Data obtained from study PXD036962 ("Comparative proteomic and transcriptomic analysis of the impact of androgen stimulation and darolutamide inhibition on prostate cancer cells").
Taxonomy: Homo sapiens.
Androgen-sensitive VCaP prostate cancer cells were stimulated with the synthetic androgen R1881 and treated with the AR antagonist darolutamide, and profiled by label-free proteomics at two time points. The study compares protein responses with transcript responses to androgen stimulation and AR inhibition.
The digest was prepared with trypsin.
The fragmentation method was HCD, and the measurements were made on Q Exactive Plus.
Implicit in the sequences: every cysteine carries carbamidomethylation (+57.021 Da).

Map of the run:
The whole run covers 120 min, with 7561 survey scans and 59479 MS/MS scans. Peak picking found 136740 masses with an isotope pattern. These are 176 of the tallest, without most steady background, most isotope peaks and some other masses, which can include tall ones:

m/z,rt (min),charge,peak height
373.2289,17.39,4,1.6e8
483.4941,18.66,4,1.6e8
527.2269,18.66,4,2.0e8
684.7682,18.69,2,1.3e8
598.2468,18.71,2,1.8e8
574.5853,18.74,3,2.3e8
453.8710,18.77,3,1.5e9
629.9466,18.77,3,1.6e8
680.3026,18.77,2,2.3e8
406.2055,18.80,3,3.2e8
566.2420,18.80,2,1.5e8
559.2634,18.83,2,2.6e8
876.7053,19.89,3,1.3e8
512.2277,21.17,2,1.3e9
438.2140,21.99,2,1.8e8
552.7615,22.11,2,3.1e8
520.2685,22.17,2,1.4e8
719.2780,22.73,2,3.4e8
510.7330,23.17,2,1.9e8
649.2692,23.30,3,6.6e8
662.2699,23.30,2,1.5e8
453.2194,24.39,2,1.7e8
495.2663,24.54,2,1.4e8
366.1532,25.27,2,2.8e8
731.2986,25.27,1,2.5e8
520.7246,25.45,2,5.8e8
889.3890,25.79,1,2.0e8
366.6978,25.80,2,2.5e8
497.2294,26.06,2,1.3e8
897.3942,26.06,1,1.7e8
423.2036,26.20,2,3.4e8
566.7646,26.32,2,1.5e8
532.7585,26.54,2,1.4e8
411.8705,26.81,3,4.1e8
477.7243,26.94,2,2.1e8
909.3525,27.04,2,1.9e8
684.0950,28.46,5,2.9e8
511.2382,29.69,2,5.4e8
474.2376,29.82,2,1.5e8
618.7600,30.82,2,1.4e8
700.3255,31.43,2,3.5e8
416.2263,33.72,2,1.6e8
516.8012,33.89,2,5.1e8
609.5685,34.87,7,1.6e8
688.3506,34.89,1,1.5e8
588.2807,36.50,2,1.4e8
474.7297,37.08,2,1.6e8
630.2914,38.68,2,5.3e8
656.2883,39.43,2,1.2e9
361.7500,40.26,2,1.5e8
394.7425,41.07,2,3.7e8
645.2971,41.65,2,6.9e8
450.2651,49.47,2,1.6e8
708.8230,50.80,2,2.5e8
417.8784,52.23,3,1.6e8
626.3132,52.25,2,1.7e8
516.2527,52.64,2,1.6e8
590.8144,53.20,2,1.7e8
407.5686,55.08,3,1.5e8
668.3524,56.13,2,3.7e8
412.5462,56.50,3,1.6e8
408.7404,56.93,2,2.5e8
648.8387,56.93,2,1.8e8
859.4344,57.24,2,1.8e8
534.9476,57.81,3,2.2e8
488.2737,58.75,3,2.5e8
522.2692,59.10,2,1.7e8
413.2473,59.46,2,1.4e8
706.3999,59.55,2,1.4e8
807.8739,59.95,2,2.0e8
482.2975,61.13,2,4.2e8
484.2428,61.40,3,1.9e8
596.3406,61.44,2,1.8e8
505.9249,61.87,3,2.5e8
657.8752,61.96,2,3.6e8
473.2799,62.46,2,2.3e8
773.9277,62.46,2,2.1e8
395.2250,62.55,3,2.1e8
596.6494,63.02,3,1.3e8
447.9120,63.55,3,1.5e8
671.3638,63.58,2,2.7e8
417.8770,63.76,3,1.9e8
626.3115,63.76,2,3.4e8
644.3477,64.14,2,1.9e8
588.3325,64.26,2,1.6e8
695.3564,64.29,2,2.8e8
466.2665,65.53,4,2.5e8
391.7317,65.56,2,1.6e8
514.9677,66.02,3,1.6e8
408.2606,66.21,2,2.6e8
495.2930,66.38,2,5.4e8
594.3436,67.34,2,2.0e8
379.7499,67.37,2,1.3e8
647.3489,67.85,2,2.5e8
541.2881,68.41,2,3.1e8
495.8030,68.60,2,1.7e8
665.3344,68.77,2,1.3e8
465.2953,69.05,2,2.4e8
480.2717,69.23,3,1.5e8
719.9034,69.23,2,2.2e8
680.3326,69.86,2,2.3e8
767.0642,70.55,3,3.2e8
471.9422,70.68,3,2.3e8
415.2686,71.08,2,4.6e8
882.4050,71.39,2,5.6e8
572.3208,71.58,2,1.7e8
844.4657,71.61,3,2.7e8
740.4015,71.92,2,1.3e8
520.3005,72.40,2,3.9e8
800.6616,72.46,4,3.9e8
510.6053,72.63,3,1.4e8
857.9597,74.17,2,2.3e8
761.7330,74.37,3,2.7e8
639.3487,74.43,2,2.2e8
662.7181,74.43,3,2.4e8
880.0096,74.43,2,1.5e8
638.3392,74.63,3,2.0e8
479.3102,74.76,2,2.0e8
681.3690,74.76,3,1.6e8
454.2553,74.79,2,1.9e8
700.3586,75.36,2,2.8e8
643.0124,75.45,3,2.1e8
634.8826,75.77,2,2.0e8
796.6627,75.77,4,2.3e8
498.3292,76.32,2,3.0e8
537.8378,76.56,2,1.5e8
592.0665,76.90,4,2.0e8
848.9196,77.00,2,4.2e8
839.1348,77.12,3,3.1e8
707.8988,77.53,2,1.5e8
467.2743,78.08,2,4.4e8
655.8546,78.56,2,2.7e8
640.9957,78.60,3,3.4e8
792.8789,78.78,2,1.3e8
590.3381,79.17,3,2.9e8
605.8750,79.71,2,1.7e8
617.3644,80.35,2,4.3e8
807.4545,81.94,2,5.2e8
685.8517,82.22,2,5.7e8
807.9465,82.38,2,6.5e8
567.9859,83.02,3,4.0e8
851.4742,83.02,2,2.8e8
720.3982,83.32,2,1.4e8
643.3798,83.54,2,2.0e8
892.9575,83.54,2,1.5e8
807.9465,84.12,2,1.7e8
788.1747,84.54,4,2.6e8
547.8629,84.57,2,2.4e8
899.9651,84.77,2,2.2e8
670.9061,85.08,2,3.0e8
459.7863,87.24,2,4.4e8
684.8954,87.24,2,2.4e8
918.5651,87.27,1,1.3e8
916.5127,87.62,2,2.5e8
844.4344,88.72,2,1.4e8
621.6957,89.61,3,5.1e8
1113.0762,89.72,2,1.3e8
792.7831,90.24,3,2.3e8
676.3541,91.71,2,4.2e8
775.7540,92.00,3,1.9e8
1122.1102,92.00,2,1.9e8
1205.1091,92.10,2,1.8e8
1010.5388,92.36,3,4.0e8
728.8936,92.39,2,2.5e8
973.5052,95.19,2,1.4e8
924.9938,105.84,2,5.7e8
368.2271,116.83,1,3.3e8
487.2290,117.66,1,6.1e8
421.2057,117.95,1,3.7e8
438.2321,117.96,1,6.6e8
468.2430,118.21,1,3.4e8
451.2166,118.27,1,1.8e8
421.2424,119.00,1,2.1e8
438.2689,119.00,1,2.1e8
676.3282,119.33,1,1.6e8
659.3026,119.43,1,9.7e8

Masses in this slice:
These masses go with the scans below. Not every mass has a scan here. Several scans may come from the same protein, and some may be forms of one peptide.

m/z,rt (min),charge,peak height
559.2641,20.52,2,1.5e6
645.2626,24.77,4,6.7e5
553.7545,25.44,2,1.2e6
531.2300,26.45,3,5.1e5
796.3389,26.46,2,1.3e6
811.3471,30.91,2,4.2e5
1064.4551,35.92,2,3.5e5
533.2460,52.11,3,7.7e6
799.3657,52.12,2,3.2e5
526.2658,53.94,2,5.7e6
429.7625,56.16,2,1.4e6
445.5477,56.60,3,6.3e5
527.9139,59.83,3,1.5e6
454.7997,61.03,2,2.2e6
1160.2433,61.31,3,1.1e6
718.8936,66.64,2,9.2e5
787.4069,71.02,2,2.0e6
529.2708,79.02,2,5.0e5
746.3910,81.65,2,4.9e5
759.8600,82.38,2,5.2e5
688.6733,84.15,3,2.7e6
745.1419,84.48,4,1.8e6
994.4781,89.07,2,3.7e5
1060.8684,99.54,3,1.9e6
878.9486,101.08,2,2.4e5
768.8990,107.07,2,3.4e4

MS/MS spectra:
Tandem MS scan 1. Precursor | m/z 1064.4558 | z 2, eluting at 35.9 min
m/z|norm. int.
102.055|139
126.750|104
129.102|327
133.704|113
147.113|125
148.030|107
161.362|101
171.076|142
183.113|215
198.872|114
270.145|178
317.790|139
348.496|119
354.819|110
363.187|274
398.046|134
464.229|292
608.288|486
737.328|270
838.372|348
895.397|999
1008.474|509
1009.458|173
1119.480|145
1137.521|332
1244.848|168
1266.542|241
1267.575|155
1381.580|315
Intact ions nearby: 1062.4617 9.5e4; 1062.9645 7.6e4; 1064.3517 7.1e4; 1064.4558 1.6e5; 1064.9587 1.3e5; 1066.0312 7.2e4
Top candidate: LSSTDNEDEELGTEGSTSEK, very strong, 99%
Source protein: Protein GREB1 (GREB1, Q4ZG55)
Marked peaks: 102.055 is immonium E | 129.102 is y1-H2O | 147.113 is y1 | 183.113 is b2-H2O | 270.145 is b3-H2O | 363.187 is y3 | 464.229 is y4 | 608.288 is y6 | 737.328 is y7 | 838.372 is y8 | 895.397 is y9 | 1008.474 is y10 | 1137.521 is y11 | 1266.542 is y12 | 1381.580 is y13

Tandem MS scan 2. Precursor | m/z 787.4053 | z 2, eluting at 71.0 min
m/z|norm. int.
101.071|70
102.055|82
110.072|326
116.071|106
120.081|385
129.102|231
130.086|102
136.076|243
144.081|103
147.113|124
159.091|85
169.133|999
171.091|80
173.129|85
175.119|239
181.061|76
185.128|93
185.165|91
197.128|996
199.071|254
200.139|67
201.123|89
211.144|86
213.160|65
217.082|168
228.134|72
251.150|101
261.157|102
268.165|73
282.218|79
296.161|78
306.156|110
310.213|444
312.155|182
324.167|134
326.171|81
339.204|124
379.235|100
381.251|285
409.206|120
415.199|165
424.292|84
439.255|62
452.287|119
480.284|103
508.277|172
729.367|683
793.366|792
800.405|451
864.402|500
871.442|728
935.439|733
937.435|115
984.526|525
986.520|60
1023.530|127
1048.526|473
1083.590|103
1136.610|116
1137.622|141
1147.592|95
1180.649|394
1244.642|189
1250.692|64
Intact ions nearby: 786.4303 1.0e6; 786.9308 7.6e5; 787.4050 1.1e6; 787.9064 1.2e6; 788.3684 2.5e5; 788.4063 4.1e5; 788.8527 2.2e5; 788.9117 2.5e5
Top candidate: ESLPVIAAPSM[+15.9949]WTR, strong, 95%
Source protein: Golgi resident protein GCP60 (ACBD3, Q9H3P7)
Marked peaks: 102.055 is a1 | 159.091 is immonium W | 175.119 is y1 | 199.071 is b2-H2O | 217.082 is b2 | 310.213 is int LPV | 312.155 is b3-H2O | 381.251 is int PVIA | 409.206 is b4-H2O | 452.287 is int PVIAA | 508.277 is b5-H2O | 729.367 is y6-CH4SO | 793.366 is y6 | 800.405 is y7-CH4SO | 864.402 is y7 | 871.442 is y8-CH4SO | 935.439 is y8 | 984.526 is y9-CH4SO | 1048.526 is y9 | 1083.590 is y10-CH4SO | 1147.592 is y10 | 1180.649 is y11-CH4SO | 1244.642 is y11

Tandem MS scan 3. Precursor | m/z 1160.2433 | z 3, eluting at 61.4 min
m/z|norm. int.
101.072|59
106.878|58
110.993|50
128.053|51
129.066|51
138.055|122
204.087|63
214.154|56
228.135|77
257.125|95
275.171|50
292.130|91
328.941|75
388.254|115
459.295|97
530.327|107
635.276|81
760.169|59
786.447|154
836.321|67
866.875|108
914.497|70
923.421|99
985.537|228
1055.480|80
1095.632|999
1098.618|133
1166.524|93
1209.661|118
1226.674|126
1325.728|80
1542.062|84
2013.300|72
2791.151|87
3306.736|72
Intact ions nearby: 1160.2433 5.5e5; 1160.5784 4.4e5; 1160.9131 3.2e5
Top candidate: QLQEQHYQQYM[+15.9949]QQLYQVQLAQQQAALQK, strong, 90%
Source protein: Golgi resident protein GCP60 (ACBD3, Q9H3P7)
Marked peaks: 101.072 is a1 | 214.154 is a2 | 228.135 is int QV | 257.125 is int QQ | 275.171 is y2 | 292.130 is int YQ | 388.254 is y3 | 459.295 is y4 | 530.327 is y5 | 786.447 is y7 | 866.875 is b13-NH3++ | 914.497 is y8 | 923.421 is b14-NH3++ | 985.537 is y9 | 1055.480 is b8 | 1098.618 is y10 | 1166.524 is b9-NH3 | 1209.661 is y11-NH3 | 1226.674 is y11 | 1325.728 is y12

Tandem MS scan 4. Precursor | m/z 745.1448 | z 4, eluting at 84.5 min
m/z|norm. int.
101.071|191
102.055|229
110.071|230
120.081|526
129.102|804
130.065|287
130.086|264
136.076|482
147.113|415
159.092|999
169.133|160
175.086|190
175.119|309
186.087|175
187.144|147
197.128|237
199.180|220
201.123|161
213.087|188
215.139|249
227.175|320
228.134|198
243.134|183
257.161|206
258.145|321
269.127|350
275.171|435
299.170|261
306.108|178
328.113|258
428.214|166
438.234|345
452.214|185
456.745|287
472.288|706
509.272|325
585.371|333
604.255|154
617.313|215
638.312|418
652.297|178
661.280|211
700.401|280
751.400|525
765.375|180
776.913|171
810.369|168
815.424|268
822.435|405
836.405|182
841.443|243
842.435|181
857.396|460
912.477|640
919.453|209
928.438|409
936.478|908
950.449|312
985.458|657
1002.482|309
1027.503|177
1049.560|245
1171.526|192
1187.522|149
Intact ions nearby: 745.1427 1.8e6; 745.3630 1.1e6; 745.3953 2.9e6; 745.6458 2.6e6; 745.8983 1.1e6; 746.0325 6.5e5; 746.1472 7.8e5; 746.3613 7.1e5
Top candidate: LLETKPEYHSLLQELGVDPDDLPVTR, strong, 90%
Source protein: KICSTOR complex protein ITFG2 (ITFG2, Q969R8)
Marked peaks: 101.071 is immonium Q | 102.055 is immonium E | 110.071 is immonium H | 136.076 is immonium Y | 175.119 is y1 | 199.180 is a2 | 227.175 is b2 | 228.134 is y4-NH3++ | 328.113 is int DPD | 428.214 is int QELG | 456.745 is y8++ | 472.288 is y4 | 700.401 is y6 | 776.913 is b13++ | 815.424 is y7 | 841.443 is b14++ | 912.477 is y8 | 1027.503 is y9

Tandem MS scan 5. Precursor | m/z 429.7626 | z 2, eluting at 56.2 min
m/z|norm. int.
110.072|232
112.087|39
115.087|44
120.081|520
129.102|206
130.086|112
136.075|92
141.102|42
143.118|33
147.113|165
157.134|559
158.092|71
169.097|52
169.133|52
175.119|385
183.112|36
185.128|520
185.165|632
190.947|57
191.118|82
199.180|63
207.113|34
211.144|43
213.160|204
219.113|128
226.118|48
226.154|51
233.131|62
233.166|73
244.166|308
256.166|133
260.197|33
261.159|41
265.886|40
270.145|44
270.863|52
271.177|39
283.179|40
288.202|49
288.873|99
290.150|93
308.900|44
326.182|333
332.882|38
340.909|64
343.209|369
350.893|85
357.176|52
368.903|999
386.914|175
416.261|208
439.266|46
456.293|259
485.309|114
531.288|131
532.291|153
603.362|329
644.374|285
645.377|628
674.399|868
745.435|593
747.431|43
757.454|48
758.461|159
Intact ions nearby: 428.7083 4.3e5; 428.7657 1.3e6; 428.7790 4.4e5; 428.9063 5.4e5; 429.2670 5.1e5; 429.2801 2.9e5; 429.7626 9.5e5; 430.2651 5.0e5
Top candidate: IAAFLPAR, very strong, 99%
Source protein: Trinucleotide repeat-containing gene 18 protein (TNRC18, O15417)
Marked peaks: 112.087 is immonium R-NH3 | 120.081 is immonium F | 141.102 is int PA-CO | 157.134 is a2 | 158.092 is y1-NH3 | 169.097 is int PA | 175.119 is y1 | 185.128 is b2 | 191.118 is int AF-CO | 211.144 is int LP | 219.113 is int AF | 233.166 is int FL-CO | 256.166 is b3 | 261.159 is int FL | 290.150 is int AAF | 326.182 is y3-NH3 | 343.209 is y3 | 439.266 is y4-NH3 | 456.293 is y4 | 603.362 is y5 | 674.399 is y6 | 745.435 is y7

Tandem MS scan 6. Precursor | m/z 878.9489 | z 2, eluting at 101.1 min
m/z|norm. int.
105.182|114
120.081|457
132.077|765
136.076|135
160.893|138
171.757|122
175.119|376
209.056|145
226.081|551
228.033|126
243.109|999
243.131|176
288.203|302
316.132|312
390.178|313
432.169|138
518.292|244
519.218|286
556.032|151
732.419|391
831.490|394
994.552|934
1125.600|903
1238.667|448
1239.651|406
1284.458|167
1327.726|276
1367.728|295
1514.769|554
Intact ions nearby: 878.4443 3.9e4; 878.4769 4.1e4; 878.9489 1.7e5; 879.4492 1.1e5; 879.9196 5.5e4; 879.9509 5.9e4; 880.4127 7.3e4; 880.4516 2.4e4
Top candidate: NQFELMYVTLTELR, very strong, 99%
Source protein: Huntingtin (HTT, P42858)
Marked peaks: 120.081 is immonium F | 136.076 is immonium Y | 175.119 is y1 | 226.081 is b2-NH3 | 243.109 is b2 | 288.203 is y2 | 390.178 is b3 | 518.292 is y4 | 519.218 is b4 | 732.419 is y6 | 831.490 is y7 | 994.552 is y8 | 1125.600 is y9 | 1238.667 is y10 | 1367.728 is y11 | 1514.769 is y12

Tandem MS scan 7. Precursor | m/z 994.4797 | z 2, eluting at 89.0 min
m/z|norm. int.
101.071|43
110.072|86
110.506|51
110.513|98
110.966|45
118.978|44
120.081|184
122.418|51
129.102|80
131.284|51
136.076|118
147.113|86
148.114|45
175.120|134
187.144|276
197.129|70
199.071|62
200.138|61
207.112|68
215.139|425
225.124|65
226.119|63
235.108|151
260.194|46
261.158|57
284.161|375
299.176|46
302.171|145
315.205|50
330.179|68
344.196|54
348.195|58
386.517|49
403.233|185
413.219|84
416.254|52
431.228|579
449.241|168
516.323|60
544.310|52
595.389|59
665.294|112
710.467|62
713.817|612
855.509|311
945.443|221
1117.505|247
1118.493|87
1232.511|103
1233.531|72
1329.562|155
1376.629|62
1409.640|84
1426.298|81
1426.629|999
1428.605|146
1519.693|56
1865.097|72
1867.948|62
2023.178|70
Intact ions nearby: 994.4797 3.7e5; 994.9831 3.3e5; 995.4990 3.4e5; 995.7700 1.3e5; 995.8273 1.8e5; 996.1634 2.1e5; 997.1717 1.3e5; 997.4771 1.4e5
Top candidate: TISFIPPDGDFELMSYR, very strong, 99%
Source protein: AP-1 complex subunit mu-2 (AP1M2, Q9Y6Q5)
Marked peaks: 120.081 is immonium F | 136.076 is immonium Y | 175.120 is y1 | 187.144 is a2 | 197.129 is b2-H2O | 207.112 is int SF-CO | 215.139 is b2 | 235.108 is int SF | 261.158 is int FI | 284.161 is b3-H2O | 302.171 is b3 | 431.228 is b4-H2O | 449.241 is b4 | 544.310 is b5-H2O | 665.294 is y11++ | 713.817 is y12++ | 945.443 is y7 | 1117.505 is y9 | 1232.511 is y10 | 1329.562 is y11 | 1426.629 is y12

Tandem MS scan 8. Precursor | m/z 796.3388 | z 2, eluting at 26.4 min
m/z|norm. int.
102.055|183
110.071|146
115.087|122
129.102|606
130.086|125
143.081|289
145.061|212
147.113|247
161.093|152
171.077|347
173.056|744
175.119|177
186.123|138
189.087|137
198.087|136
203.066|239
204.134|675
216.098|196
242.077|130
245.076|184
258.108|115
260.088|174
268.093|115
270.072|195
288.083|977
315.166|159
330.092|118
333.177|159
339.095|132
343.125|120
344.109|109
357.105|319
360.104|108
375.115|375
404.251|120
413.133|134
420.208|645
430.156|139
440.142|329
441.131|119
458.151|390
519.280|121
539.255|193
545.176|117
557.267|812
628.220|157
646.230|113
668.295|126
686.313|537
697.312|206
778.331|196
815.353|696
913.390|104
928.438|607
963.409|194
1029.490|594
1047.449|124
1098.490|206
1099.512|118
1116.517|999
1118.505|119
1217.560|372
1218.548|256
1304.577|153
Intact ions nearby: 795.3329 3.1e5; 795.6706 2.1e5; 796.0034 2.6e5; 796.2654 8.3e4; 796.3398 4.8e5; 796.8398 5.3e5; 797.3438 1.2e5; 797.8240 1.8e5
Top candidate: DGDSTSTLEEHSEGK, very strong, 99%
Source protein: Huntingtin (HTT, P42858)
Marked peaks: 102.055 is immonium E | 110.071 is immonium H | 129.102 is y1-H2O | 130.086 is y1-NH3 | 145.061 is a2 | 147.113 is y1 | 161.093 is int ST-CO | 171.077 is int ST-H2O | 173.056 is b2 | 186.123 is y2-H2O | 189.087 is int ST | 203.066 is int DS | 204.134 is y2 | 260.088 is a3 | 270.072 is b3-H2O | 288.083 is b3 | 315.166 is y3-H2O | 333.177 is y3 | 357.105 is b4-H2O | 375.115 is b4 | 420.208 is y4 | 458.151 is b5-H2O | 539.255 is y5-H2O | 557.267 is y5 | 646.230 is b7-H2O | 668.295 is y6-H2O | 686.313 is y6 | 815.353 is y7 | 928.438 is y8 | 1029.490 is y9 | 1116.517 is y10 | 1217.560 is y11

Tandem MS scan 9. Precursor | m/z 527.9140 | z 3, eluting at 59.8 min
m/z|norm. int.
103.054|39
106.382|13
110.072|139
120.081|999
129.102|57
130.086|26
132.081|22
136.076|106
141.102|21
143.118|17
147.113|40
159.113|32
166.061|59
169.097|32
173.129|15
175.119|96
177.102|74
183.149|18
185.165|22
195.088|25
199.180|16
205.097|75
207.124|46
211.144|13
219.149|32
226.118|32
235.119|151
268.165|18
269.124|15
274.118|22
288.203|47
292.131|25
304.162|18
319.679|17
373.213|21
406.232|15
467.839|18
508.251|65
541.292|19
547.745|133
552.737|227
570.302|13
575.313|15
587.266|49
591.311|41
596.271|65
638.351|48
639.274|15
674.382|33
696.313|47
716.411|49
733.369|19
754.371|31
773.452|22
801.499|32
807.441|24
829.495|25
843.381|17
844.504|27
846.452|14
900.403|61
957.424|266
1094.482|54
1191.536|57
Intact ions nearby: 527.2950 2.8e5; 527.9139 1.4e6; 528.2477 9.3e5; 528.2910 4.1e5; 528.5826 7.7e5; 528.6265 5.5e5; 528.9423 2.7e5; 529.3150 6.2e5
Top candidate: FGSVPHGGFGMGFER, very strong, 99%
Source protein: Asparaginyl-tRNA synthetase (NARS2, Q96I59)
Marked peaks: 110.072 is immonium H | 120.081 is immonium F | 175.119 is y1 | 177.102 is a2 | 195.088 is int HG | 205.097 is b2 | 207.124 is int PH-CO | 226.118 is y3++ | 235.119 is int PH | 274.118 is b3-H2O | 292.131 is b3 | 304.162 is y2 | 508.251 is y4 | 547.745 is y10++ | 587.266 is y11-H2O++ | 596.271 is y11++ | 696.313 is y6 | 843.381 is y7 | 900.403 is y8 | 957.424 is y9 | 1094.482 is y10 | 1191.536 is y11
Probable co-eluting peptide: YLHVGYIVPPAPEK (3+), giving 147.113 is y1 | 570.302 is b5 | 638.351 is y6 | 733.369 is b6 | 846.452 is b7

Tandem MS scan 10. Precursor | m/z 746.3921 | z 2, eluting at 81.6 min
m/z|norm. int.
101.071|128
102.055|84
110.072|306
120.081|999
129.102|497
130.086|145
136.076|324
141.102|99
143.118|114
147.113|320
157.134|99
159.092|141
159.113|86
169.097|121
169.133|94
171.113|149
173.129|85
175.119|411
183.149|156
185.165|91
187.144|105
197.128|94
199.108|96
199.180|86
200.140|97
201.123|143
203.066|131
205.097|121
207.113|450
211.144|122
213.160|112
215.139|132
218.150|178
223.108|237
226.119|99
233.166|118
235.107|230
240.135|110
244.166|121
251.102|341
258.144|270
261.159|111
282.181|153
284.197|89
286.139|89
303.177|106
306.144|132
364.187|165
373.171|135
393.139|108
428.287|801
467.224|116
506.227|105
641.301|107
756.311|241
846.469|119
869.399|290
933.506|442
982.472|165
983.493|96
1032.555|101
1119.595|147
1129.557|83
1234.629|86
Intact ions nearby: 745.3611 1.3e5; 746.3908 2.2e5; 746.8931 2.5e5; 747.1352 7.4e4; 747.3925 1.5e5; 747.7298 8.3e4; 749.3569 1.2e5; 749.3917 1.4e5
Top candidate: SGLDSVSSW[+31.9898]LPLAK, strong, 85%
Source protein: Alpha- and gamma-adaptin-binding protein p34 (AAGAB, Q6PD74)
Marked peaks: 129.102 is y1-H2O | 130.086 is y1-NH3 | 147.113 is y1 | 159.092 is immonium W | 200.140 is y2-H2O | 201.123 is y2-NH3 | 218.150 is y2 | 240.135 is b3-H2O | 258.144 is b3 | 282.181 is int PLA | 286.139 is int GLD | 373.171 is b4 | 393.139 is int SSW[+31.9898] | 428.287 is y4 | 506.227 is int SSW[+31.9898]L | 846.469 is y7 | 933.506 is y8 | 1119.595 is y10 | 1234.629 is y11

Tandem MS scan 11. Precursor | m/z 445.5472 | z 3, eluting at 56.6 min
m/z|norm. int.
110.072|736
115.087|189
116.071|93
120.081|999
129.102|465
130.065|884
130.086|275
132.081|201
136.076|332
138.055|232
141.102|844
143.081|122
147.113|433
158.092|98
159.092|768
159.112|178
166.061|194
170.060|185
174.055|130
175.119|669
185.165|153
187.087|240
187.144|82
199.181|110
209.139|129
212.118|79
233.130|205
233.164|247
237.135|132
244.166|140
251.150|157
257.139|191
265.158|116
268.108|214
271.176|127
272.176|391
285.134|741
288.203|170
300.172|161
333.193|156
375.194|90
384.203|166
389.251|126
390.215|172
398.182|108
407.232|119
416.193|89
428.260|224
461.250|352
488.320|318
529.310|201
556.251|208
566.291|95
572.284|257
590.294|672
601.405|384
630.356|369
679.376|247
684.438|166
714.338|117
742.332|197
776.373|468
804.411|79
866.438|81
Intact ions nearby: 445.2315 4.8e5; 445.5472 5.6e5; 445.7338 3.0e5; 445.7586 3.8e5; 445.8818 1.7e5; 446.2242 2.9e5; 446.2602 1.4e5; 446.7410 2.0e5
Top candidate: FHVGDWM[+15.9949]GTIR, very strong, 99%
Source protein: Huntingtin (HTT, P42858)
Marked peaks: 110.072 is immonium H | 120.081 is immonium F | 158.092 is y1-NH3 | 159.092 is immonium W | 175.119 is y1 | 257.139 is a2 | 271.176 is y2-NH3 | 285.134 is b2 | 288.203 is y2 | 384.203 is b3 | 389.251 is y3 | 428.260 is y4-H2O | 529.310 is y5-CH4SO | 556.251 is b5 | 714.338 is a6 | 742.332 is b6

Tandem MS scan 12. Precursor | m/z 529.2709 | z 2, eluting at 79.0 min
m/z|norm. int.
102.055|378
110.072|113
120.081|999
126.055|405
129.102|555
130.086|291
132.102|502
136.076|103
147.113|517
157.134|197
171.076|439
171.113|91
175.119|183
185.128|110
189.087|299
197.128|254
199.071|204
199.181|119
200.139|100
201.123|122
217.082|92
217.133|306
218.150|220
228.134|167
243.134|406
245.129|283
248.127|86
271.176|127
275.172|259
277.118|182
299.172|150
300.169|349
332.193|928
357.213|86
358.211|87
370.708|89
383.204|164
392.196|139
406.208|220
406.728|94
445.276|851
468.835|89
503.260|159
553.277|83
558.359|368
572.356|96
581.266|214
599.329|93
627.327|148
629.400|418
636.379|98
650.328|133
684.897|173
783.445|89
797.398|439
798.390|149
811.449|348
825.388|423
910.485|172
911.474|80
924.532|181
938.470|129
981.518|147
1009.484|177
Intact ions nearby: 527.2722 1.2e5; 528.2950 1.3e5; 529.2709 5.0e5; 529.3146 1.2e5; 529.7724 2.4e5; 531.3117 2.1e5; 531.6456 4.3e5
Top candidate: KYNPFFEL, very strong, 98%
Source protein: Bridge-like lipid transfer protein family member 3A (BLTP3A, Q6BDS2)
Marked peaks: 102.055 is immonium E | 120.081 is immonium F | 132.102 is y1 | 136.076 is immonium Y | 243.134 is y2-H2O | 406.208 is b3 | 503.260 is b4 | 650.328 is b5 | 797.398 is b6

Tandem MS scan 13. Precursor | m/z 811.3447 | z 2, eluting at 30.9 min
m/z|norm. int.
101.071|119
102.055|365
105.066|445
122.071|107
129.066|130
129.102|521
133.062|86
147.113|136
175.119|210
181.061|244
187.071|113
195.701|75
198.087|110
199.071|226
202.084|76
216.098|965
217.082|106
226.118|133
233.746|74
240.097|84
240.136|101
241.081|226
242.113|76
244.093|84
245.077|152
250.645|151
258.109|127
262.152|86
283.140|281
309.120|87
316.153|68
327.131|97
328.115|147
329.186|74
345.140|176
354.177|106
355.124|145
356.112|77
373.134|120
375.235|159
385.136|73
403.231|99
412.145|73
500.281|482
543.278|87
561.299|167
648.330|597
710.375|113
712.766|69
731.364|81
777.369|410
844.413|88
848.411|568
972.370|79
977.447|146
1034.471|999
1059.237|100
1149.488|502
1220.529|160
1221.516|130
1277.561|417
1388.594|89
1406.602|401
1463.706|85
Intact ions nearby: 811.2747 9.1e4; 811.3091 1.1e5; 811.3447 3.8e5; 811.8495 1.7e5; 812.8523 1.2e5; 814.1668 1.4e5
Top candidate: SQEGAN[+0.9840]GEAESGELSR, strong, 90%
Source protein: Rab GTPase-binding effector protein 2 (RABEP2, Q9H5N1)
Marked peaks: 101.071 is immonium Q | 102.055 is immonium E | 129.066 is int GA | 175.119 is y1 | 187.071 is int EG | 198.087 is b2-H2O | 199.071 is b2-NH3 | 216.098 is b2 | 217.082 is int ES | 240.097 is int QE-H2O | 244.093 is int GAN[+0.9840] | 258.109 is int QE | 262.152 is y2 | 327.131 is b3-H2O | 328.115 is b3-NH3 | 345.140 is b3 | 373.134 is int EGAN[+0.9840] | 375.235 is y3 | 385.136 is b4-NH3 | 561.299 is y5 | 648.330 is y6 | 777.369 is y7 | 848.411 is y8 | 977.447 is y9 | 1034.471 is y10 | 1220.529 is y12 | 1277.561 is y13 | 1388.594 is y14-H2O | 1406.602 is y14

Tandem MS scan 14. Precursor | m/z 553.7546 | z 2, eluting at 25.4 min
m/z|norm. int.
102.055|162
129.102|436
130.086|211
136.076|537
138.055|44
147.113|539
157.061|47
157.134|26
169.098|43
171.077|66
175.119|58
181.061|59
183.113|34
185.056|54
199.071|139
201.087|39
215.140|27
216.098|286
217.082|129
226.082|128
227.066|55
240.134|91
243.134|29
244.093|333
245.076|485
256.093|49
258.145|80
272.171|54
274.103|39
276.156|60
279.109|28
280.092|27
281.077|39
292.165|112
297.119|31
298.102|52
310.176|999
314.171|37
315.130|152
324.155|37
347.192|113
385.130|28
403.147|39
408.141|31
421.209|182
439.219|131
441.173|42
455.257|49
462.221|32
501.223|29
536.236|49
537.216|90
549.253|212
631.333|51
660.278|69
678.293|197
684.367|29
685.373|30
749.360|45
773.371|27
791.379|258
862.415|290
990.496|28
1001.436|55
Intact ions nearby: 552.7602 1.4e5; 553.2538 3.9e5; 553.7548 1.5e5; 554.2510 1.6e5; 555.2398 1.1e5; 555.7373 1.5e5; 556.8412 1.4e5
Top candidate: NEALESDAEK selected as M+1, very strong, 99%
Source protein: Protein GREB1 (GREB1, Q4ZG55)
Marked peaks: 102.055 is immonium E | 129.102 is y1-H2O | 130.086 is y1-NH3 | 147.113 is y1 | 216.098 is a2 | 226.082 is b2-H2O | 227.066 is b2-NH3 | 244.093 is b2 | 256.093 is int SDA-H2O | 258.145 is y2-H2O | 274.103 is int SDA | 276.156 is y2 | 297.119 is b3-H2O | 298.102 is b3-NH3 | 314.171 is int EAL | 315.130 is b3 | 347.192 is y3 | 403.147 is int ESDA | 462.221 is y4 | 549.253 is y5 | 660.278 is y6-H2O | 678.293 is y6 | 773.371 is y7-H2O | 791.379 is y7 | 862.415 is y8

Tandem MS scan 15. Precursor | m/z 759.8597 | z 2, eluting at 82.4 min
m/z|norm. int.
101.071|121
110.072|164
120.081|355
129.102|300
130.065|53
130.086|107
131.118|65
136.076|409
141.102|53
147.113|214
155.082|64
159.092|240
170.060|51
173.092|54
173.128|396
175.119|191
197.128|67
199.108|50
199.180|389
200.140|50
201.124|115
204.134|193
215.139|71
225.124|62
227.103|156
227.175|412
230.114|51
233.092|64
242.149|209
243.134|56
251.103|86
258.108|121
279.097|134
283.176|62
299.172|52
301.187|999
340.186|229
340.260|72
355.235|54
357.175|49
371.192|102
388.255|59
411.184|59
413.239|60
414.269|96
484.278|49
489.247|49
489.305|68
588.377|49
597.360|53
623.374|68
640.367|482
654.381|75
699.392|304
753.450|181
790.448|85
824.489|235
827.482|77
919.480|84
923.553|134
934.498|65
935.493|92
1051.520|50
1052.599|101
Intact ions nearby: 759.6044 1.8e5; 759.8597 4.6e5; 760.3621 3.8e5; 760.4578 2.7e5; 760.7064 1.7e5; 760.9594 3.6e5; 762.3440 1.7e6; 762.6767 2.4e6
Top candidate: YDSSFEAMVTALGK, very strong, 99%
Source protein: Protein GREB1 (GREB1, Q4ZG55)
Marked peaks: 120.081 is immonium F | 129.102 is y1-H2O | 130.086 is y1-NH3 | 136.076 is immonium Y | 147.113 is y1 | 204.134 is y2 | 251.103 is a2 | 279.097 is b2 | 388.255 is y4 | 489.305 is y5 | 588.377 is y6 | 790.448 is y8

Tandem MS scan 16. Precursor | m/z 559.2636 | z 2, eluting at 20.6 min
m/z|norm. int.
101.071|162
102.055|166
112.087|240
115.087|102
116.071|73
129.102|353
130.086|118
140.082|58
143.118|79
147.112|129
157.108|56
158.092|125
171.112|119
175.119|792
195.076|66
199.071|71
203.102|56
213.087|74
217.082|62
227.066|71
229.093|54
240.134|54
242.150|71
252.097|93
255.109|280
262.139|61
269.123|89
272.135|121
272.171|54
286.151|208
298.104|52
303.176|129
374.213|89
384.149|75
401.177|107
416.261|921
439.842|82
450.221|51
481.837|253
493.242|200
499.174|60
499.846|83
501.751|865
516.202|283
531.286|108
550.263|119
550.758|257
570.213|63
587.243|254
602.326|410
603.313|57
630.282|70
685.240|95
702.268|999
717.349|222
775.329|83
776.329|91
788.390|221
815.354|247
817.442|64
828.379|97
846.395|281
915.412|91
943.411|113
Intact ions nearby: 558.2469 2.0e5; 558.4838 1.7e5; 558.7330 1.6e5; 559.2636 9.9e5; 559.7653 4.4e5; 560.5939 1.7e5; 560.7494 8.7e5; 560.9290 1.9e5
Top candidate: DREDADIQR, very strong, 99%
Source protein: General transcription factor 3C polypeptide 1 (GTF3C1, Q12789)
Marked peaks: 101.071 is immonium Q | 102.055 is immonium E | 112.087 is immonium R-NH3 | 157.108 is y1-H2O | 158.092 is y1-NH3 | 175.119 is y1 | 242.150 is int IQ | 255.109 is b2-NH3 | 272.135 is b2 | 286.151 is y2-NH3 | 303.176 is y2 | 384.149 is b3-NH3 | 401.177 is b3 | 416.261 is y3 | 493.242 is y8-NH3++ | 499.174 is b4-NH3 | 501.751 is y8++ | 516.202 is b4 | 531.286 is y4 | 550.263 is prec-H2O++ | 550.758 is prec-NH3++ | 570.213 is b5-NH3 | 587.243 is b5 | 602.326 is y5 | 685.240 is b6-NH3 | 702.268 is b6 | 717.349 is y6 | 815.354 is b7 | 828.379 is y7-H2O | 846.395 is y7 | 915.412 is a8 | 943.411 is b8

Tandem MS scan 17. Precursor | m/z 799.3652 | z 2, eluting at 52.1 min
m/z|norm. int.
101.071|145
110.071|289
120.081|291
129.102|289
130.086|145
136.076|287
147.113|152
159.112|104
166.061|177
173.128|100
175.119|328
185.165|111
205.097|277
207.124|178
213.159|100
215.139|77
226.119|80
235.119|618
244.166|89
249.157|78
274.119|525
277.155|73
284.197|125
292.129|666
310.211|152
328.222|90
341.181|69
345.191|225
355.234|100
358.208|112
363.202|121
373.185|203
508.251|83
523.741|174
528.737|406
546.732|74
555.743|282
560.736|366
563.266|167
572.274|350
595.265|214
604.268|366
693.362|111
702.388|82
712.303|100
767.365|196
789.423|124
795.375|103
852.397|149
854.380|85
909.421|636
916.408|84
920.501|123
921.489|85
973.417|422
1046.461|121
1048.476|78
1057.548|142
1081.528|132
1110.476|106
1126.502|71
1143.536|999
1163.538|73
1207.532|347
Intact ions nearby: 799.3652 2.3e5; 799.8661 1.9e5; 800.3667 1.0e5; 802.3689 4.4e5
Compared with scan 9, this peptide measures about 16.00 Da heavier. The peaks in common include that scan's b2, b3, y1 and y4. Shifted by that mass, divided by the ion's charge: scan 9's y6 to 712.303, y8 to 916.408, y9 to 973.417, y10 to 1110.476, y10++ to 555.743.
Top candidate: FGSVPHGGFGM[+15.9949]GFER, very strong, 99%
Source protein: Asparaginyl-tRNA synthetase (NARS2, Q96I59)
Marked peaks: 110.071 is immonium H | 120.081 is immonium F | 175.119 is y1 | 205.097 is b2 | 274.119 is b3-H2O | 292.129 is b3 | 341.181 is int GSVP | 373.185 is b4-H2O | 508.251 is y4 | 523.741 is y10-CH4SO++ | 546.732 is y10-H2O++ | 555.743 is y10++ | 572.274 is y11-CH4SO++ | 595.265 is y11-H2O++ | 604.268 is y11++ | 712.303 is y6 | 767.365 is prec-CH4SO++ | 795.375 is y7-CH4SO | 852.397 is y8-CH4SO | 909.421 is y9-CH4SO | 916.408 is y8 | 973.417 is y9 | 1110.476 is y10 | 1143.536 is y11-CH4SO | 1207.532 is y11

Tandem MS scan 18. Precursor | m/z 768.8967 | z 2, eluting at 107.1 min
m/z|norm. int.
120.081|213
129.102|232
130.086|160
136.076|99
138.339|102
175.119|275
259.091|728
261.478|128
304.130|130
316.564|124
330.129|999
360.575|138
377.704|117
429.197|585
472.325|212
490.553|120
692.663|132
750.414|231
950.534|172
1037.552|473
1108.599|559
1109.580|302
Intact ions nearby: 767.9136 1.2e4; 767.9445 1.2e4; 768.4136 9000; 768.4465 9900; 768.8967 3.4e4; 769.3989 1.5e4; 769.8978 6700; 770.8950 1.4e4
Top candidate: [+27.9949]-TEAVASSLYDILAR, strong, 85%
Source protein: Beta-galactosidase (GLB1, P16278)
Marked peaks: 136.076 is immonium Y | 175.119 is y1 | 259.091 is b2 | 330.129 is b3 | 429.197 is b4 | 472.325 is y4 | 750.414 is y6 | 950.534 is y8 | 1037.552 is y9 | 1108.599 is y10

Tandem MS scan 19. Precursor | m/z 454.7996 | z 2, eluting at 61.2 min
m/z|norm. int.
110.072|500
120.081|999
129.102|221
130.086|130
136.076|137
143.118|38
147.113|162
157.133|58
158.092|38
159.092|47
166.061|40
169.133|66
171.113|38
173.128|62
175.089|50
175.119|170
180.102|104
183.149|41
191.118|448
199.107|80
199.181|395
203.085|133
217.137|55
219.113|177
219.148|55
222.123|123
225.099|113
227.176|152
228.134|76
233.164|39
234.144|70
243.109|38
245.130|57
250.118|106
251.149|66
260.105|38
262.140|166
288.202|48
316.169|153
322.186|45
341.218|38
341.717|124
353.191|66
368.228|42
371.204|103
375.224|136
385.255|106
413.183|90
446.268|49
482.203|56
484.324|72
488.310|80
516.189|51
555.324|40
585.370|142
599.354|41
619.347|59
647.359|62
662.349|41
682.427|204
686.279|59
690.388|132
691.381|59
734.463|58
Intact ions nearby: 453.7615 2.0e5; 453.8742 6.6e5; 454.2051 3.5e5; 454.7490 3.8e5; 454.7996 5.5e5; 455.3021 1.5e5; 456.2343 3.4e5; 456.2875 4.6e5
Top candidate: LIPTVPLR, very strong, 99%
Source protein: RNA N(6)-adenosine-methyltransferase METTL16 (METTL16, Q86W50)
Marked peaks: 158.092 is y1-NH3 | 175.119 is y1 | 199.181 is a2 | 227.176 is b2 | 288.202 is y2 | 341.717 is y6++ | 368.228 is y3-NH3 | 385.255 is y3 | 484.324 is y4 | 585.370 is y5 | 682.427 is y6
Probable co-eluting peptide: AFAMIIDK (2+), giving 147.113 is y1 | 219.113 is b2 | 262.140 is y2 | 375.224 is y3 | 488.310 is y4 | 619.347 is y5 | 647.359 is b6 | 690.388 is y6

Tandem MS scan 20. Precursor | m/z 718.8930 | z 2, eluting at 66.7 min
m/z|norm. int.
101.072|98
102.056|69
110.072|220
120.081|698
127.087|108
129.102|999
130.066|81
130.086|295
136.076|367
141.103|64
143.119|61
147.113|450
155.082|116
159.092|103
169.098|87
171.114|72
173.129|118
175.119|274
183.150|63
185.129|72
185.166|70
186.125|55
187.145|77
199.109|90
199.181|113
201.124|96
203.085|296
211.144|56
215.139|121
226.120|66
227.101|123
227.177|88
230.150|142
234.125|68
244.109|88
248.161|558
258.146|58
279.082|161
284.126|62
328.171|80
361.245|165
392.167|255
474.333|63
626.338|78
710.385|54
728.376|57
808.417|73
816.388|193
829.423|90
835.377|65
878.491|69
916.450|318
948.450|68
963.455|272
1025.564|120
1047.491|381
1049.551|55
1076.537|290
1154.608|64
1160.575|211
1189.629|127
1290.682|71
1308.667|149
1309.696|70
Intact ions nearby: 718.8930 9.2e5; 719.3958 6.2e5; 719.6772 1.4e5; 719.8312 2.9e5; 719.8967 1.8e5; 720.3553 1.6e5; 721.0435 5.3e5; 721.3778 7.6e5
Top candidate: KGPEFQEFLLTK, very strong, 99%
Source protein: Rap1 GTPase-activating protein 1 (RAP1GAP, P47736)
Marked peaks: 101.072 is immonium Q | 102.056 is immonium E | 120.081 is immonium F | 129.102 is y1-H2O | 130.086 is y1-NH3 | 147.113 is y1 | 169.098 is b2-NH3 | 186.125 is b2 | 230.150 is y2-H2O | 248.161 is y2 | 284.126 is int GPE | 361.245 is y3 | 474.333 is y4 | 626.338 is y10++ | 710.385 is prec-NH3++ | 816.388 is b7 | 878.491 is y7 | 963.455 is b8 | 1025.564 is y8 | 1076.537 is b9 | 1154.608 is y9 | 1189.629 is b10 | 1290.682 is b11 | 1308.667 is y11

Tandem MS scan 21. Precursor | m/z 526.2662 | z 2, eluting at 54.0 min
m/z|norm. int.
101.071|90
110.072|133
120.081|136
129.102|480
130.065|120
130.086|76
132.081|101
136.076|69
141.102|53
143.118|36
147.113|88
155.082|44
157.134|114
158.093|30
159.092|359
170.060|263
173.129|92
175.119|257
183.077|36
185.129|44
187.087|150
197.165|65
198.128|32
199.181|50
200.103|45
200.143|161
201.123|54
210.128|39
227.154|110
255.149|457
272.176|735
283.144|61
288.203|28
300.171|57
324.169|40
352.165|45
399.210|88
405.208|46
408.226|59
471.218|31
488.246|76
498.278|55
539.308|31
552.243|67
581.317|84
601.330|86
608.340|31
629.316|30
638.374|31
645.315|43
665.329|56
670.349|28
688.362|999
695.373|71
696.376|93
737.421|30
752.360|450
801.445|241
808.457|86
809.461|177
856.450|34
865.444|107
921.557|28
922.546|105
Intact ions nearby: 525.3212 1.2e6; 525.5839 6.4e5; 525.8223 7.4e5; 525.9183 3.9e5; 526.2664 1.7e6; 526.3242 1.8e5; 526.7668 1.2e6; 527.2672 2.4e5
Top candidate: WISIM[+15.9949]TER, very strong, 99%
Source protein: Annexin A2 (ANXA2, P07355) (or a close relative)
Marked peaks: 158.093 is y1-NH3 | 159.092 is immonium W | 175.119 is y1 | 272.176 is a2 | 300.171 is b2 | 405.208 is y3 | 488.246 is y4-CH4SO | 552.243 is y4 | 601.330 is y5-CH4SO | 629.316 is b5-H2O | 665.329 is y5 | 688.362 is y6-CH4SO | 752.360 is y6 | 801.445 is y7-CH4SO | 865.444 is y7
Probable co-eluting peptide: KLLSSLGGFK (2+), giving 147.113 is y1 | 408.226 is y4 | 608.340 is y6 | 695.373 is y7 | 808.457 is y8

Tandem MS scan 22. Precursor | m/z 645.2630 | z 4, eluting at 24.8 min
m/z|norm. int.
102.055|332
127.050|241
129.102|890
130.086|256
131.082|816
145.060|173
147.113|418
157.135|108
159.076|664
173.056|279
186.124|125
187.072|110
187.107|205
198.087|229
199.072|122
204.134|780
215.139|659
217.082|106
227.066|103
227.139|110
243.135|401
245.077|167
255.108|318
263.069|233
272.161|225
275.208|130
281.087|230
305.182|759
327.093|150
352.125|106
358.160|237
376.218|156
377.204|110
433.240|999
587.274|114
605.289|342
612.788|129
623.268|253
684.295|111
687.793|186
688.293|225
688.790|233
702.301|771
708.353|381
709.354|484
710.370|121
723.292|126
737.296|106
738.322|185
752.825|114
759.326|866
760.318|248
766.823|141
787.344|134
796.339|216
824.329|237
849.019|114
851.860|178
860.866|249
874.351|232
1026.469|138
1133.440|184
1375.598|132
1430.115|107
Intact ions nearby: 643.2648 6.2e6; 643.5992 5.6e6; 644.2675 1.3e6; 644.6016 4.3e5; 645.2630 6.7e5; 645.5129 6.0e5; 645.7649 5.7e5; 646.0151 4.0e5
Top candidate: SALEDKERDEDDEDGDGD[-18.0106]GDGATGK, moderate, 80%
Source protein: Methionine aminopeptidase 2 (METAP2, P50579), if the peptide is right
Marked peaks: 102.055 is immonium E | 129.102 is y1-H2O | 130.086 is y1-NH3 | 131.082 is a2 | 145.060 is int DG-CO | 147.113 is y1 | 159.076 is b2 | 173.056 is int DG | 186.124 is y2-H2O | 187.107 is y2-NH3 | 204.134 is y2 | 215.139 is int LE-CO | 217.082 is int ED-CO | 227.066 is int ED-H2O | 243.135 is int LE | 245.077 is int ED | 272.161 is b3 | 305.182 is y3 | 327.093 is int GDGD[-18.0106] | 358.160 is int LED | 376.218 is y4 | 433.240 is y5 | 587.274 is b10++ | 605.289 is y7 | 684.295 is y8-H2O | 702.301 is y8 | 759.326 is y9 | 766.823 is b13++ | 824.329 is b14++ | 874.351 is y10

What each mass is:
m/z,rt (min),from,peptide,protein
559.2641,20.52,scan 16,DREDADIQR,GTF3C1
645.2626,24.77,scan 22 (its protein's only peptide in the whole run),SALEDKERDEDDEDGDGD[-18.0106]GDGATGK (uncertain),"METAP2, if the peptide is right (rests on one peptide)"
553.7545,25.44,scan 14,NEALESDAEK selected as M+1,GREB1
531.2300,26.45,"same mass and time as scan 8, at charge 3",DGDSTSTLEEHSEGK,HTT
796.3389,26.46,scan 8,DGDSTSTLEEHSEGK,HTT
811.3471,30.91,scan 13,SQEGAN[+0.9840]GEAESGELSR,RABEP2
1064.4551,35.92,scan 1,LSSTDNEDEELGTEGSTSEK,GREB1
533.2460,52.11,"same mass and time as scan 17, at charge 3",FGSVPHGGFGM[+15.9949]GFER,NARS2
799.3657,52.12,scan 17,FGSVPHGGFGM[+15.9949]GFER,NARS2
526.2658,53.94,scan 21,WISIM[+15.9949]TER,ANXA2 (or a close relative)
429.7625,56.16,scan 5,IAAFLPAR,TNRC18
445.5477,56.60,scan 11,FHVGDWM[+15.9949]GTIR,HTT
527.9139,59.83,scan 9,FGSVPHGGFGMGFER,NARS2
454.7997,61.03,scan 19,LIPTVPLR,METTL16
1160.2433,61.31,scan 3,QLQEQHYQQYM[+15.9949]QQLYQVQLAQQQAALQK,ACBD3
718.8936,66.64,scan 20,KGPEFQEFLLTK,RAP1GAP
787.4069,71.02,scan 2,ESLPVIAAPSM[+15.9949]WTR,ACBD3
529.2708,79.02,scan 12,KYNPFFEL,BLTP3A
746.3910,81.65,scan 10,SGLDSVSSW[+31.9898]LPLAK,AAGAB
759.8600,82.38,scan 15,YDSSFEAMVTALGK,GREB1
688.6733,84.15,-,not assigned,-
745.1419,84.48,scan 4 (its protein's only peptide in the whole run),LLETKPEYHSLLQELGVDPDDLPVTR,ITFG2 (rests on one peptide)
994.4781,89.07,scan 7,TISFIPPDGDFELMSYR,AP1M2
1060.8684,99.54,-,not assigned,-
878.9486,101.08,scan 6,NQFELMYVTLTELR,HTT
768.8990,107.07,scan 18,[+27.9949]-TEAVASSLYDILAR,GLB1

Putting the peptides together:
- Scans 1, 14 and 15: 3 peptides of Protein GREB1 (GREB1, Q4ZG55). These scans cover residues 875-888 and 1084-1113 of its 1949 residues.
- Scans 2 and 3: 2 peptides of Golgi resident protein GCP60 (ACBD3, Q9H3P7). These scans cover residues 279-306 and 364-377 of its 528 residues.
- Scans 6, 8 and 11: 3 peptides of Huntingtin (HTT, P42858). These scans cover residues 785-795, 1716-1730 and 2715-2728 of its 3142 residues.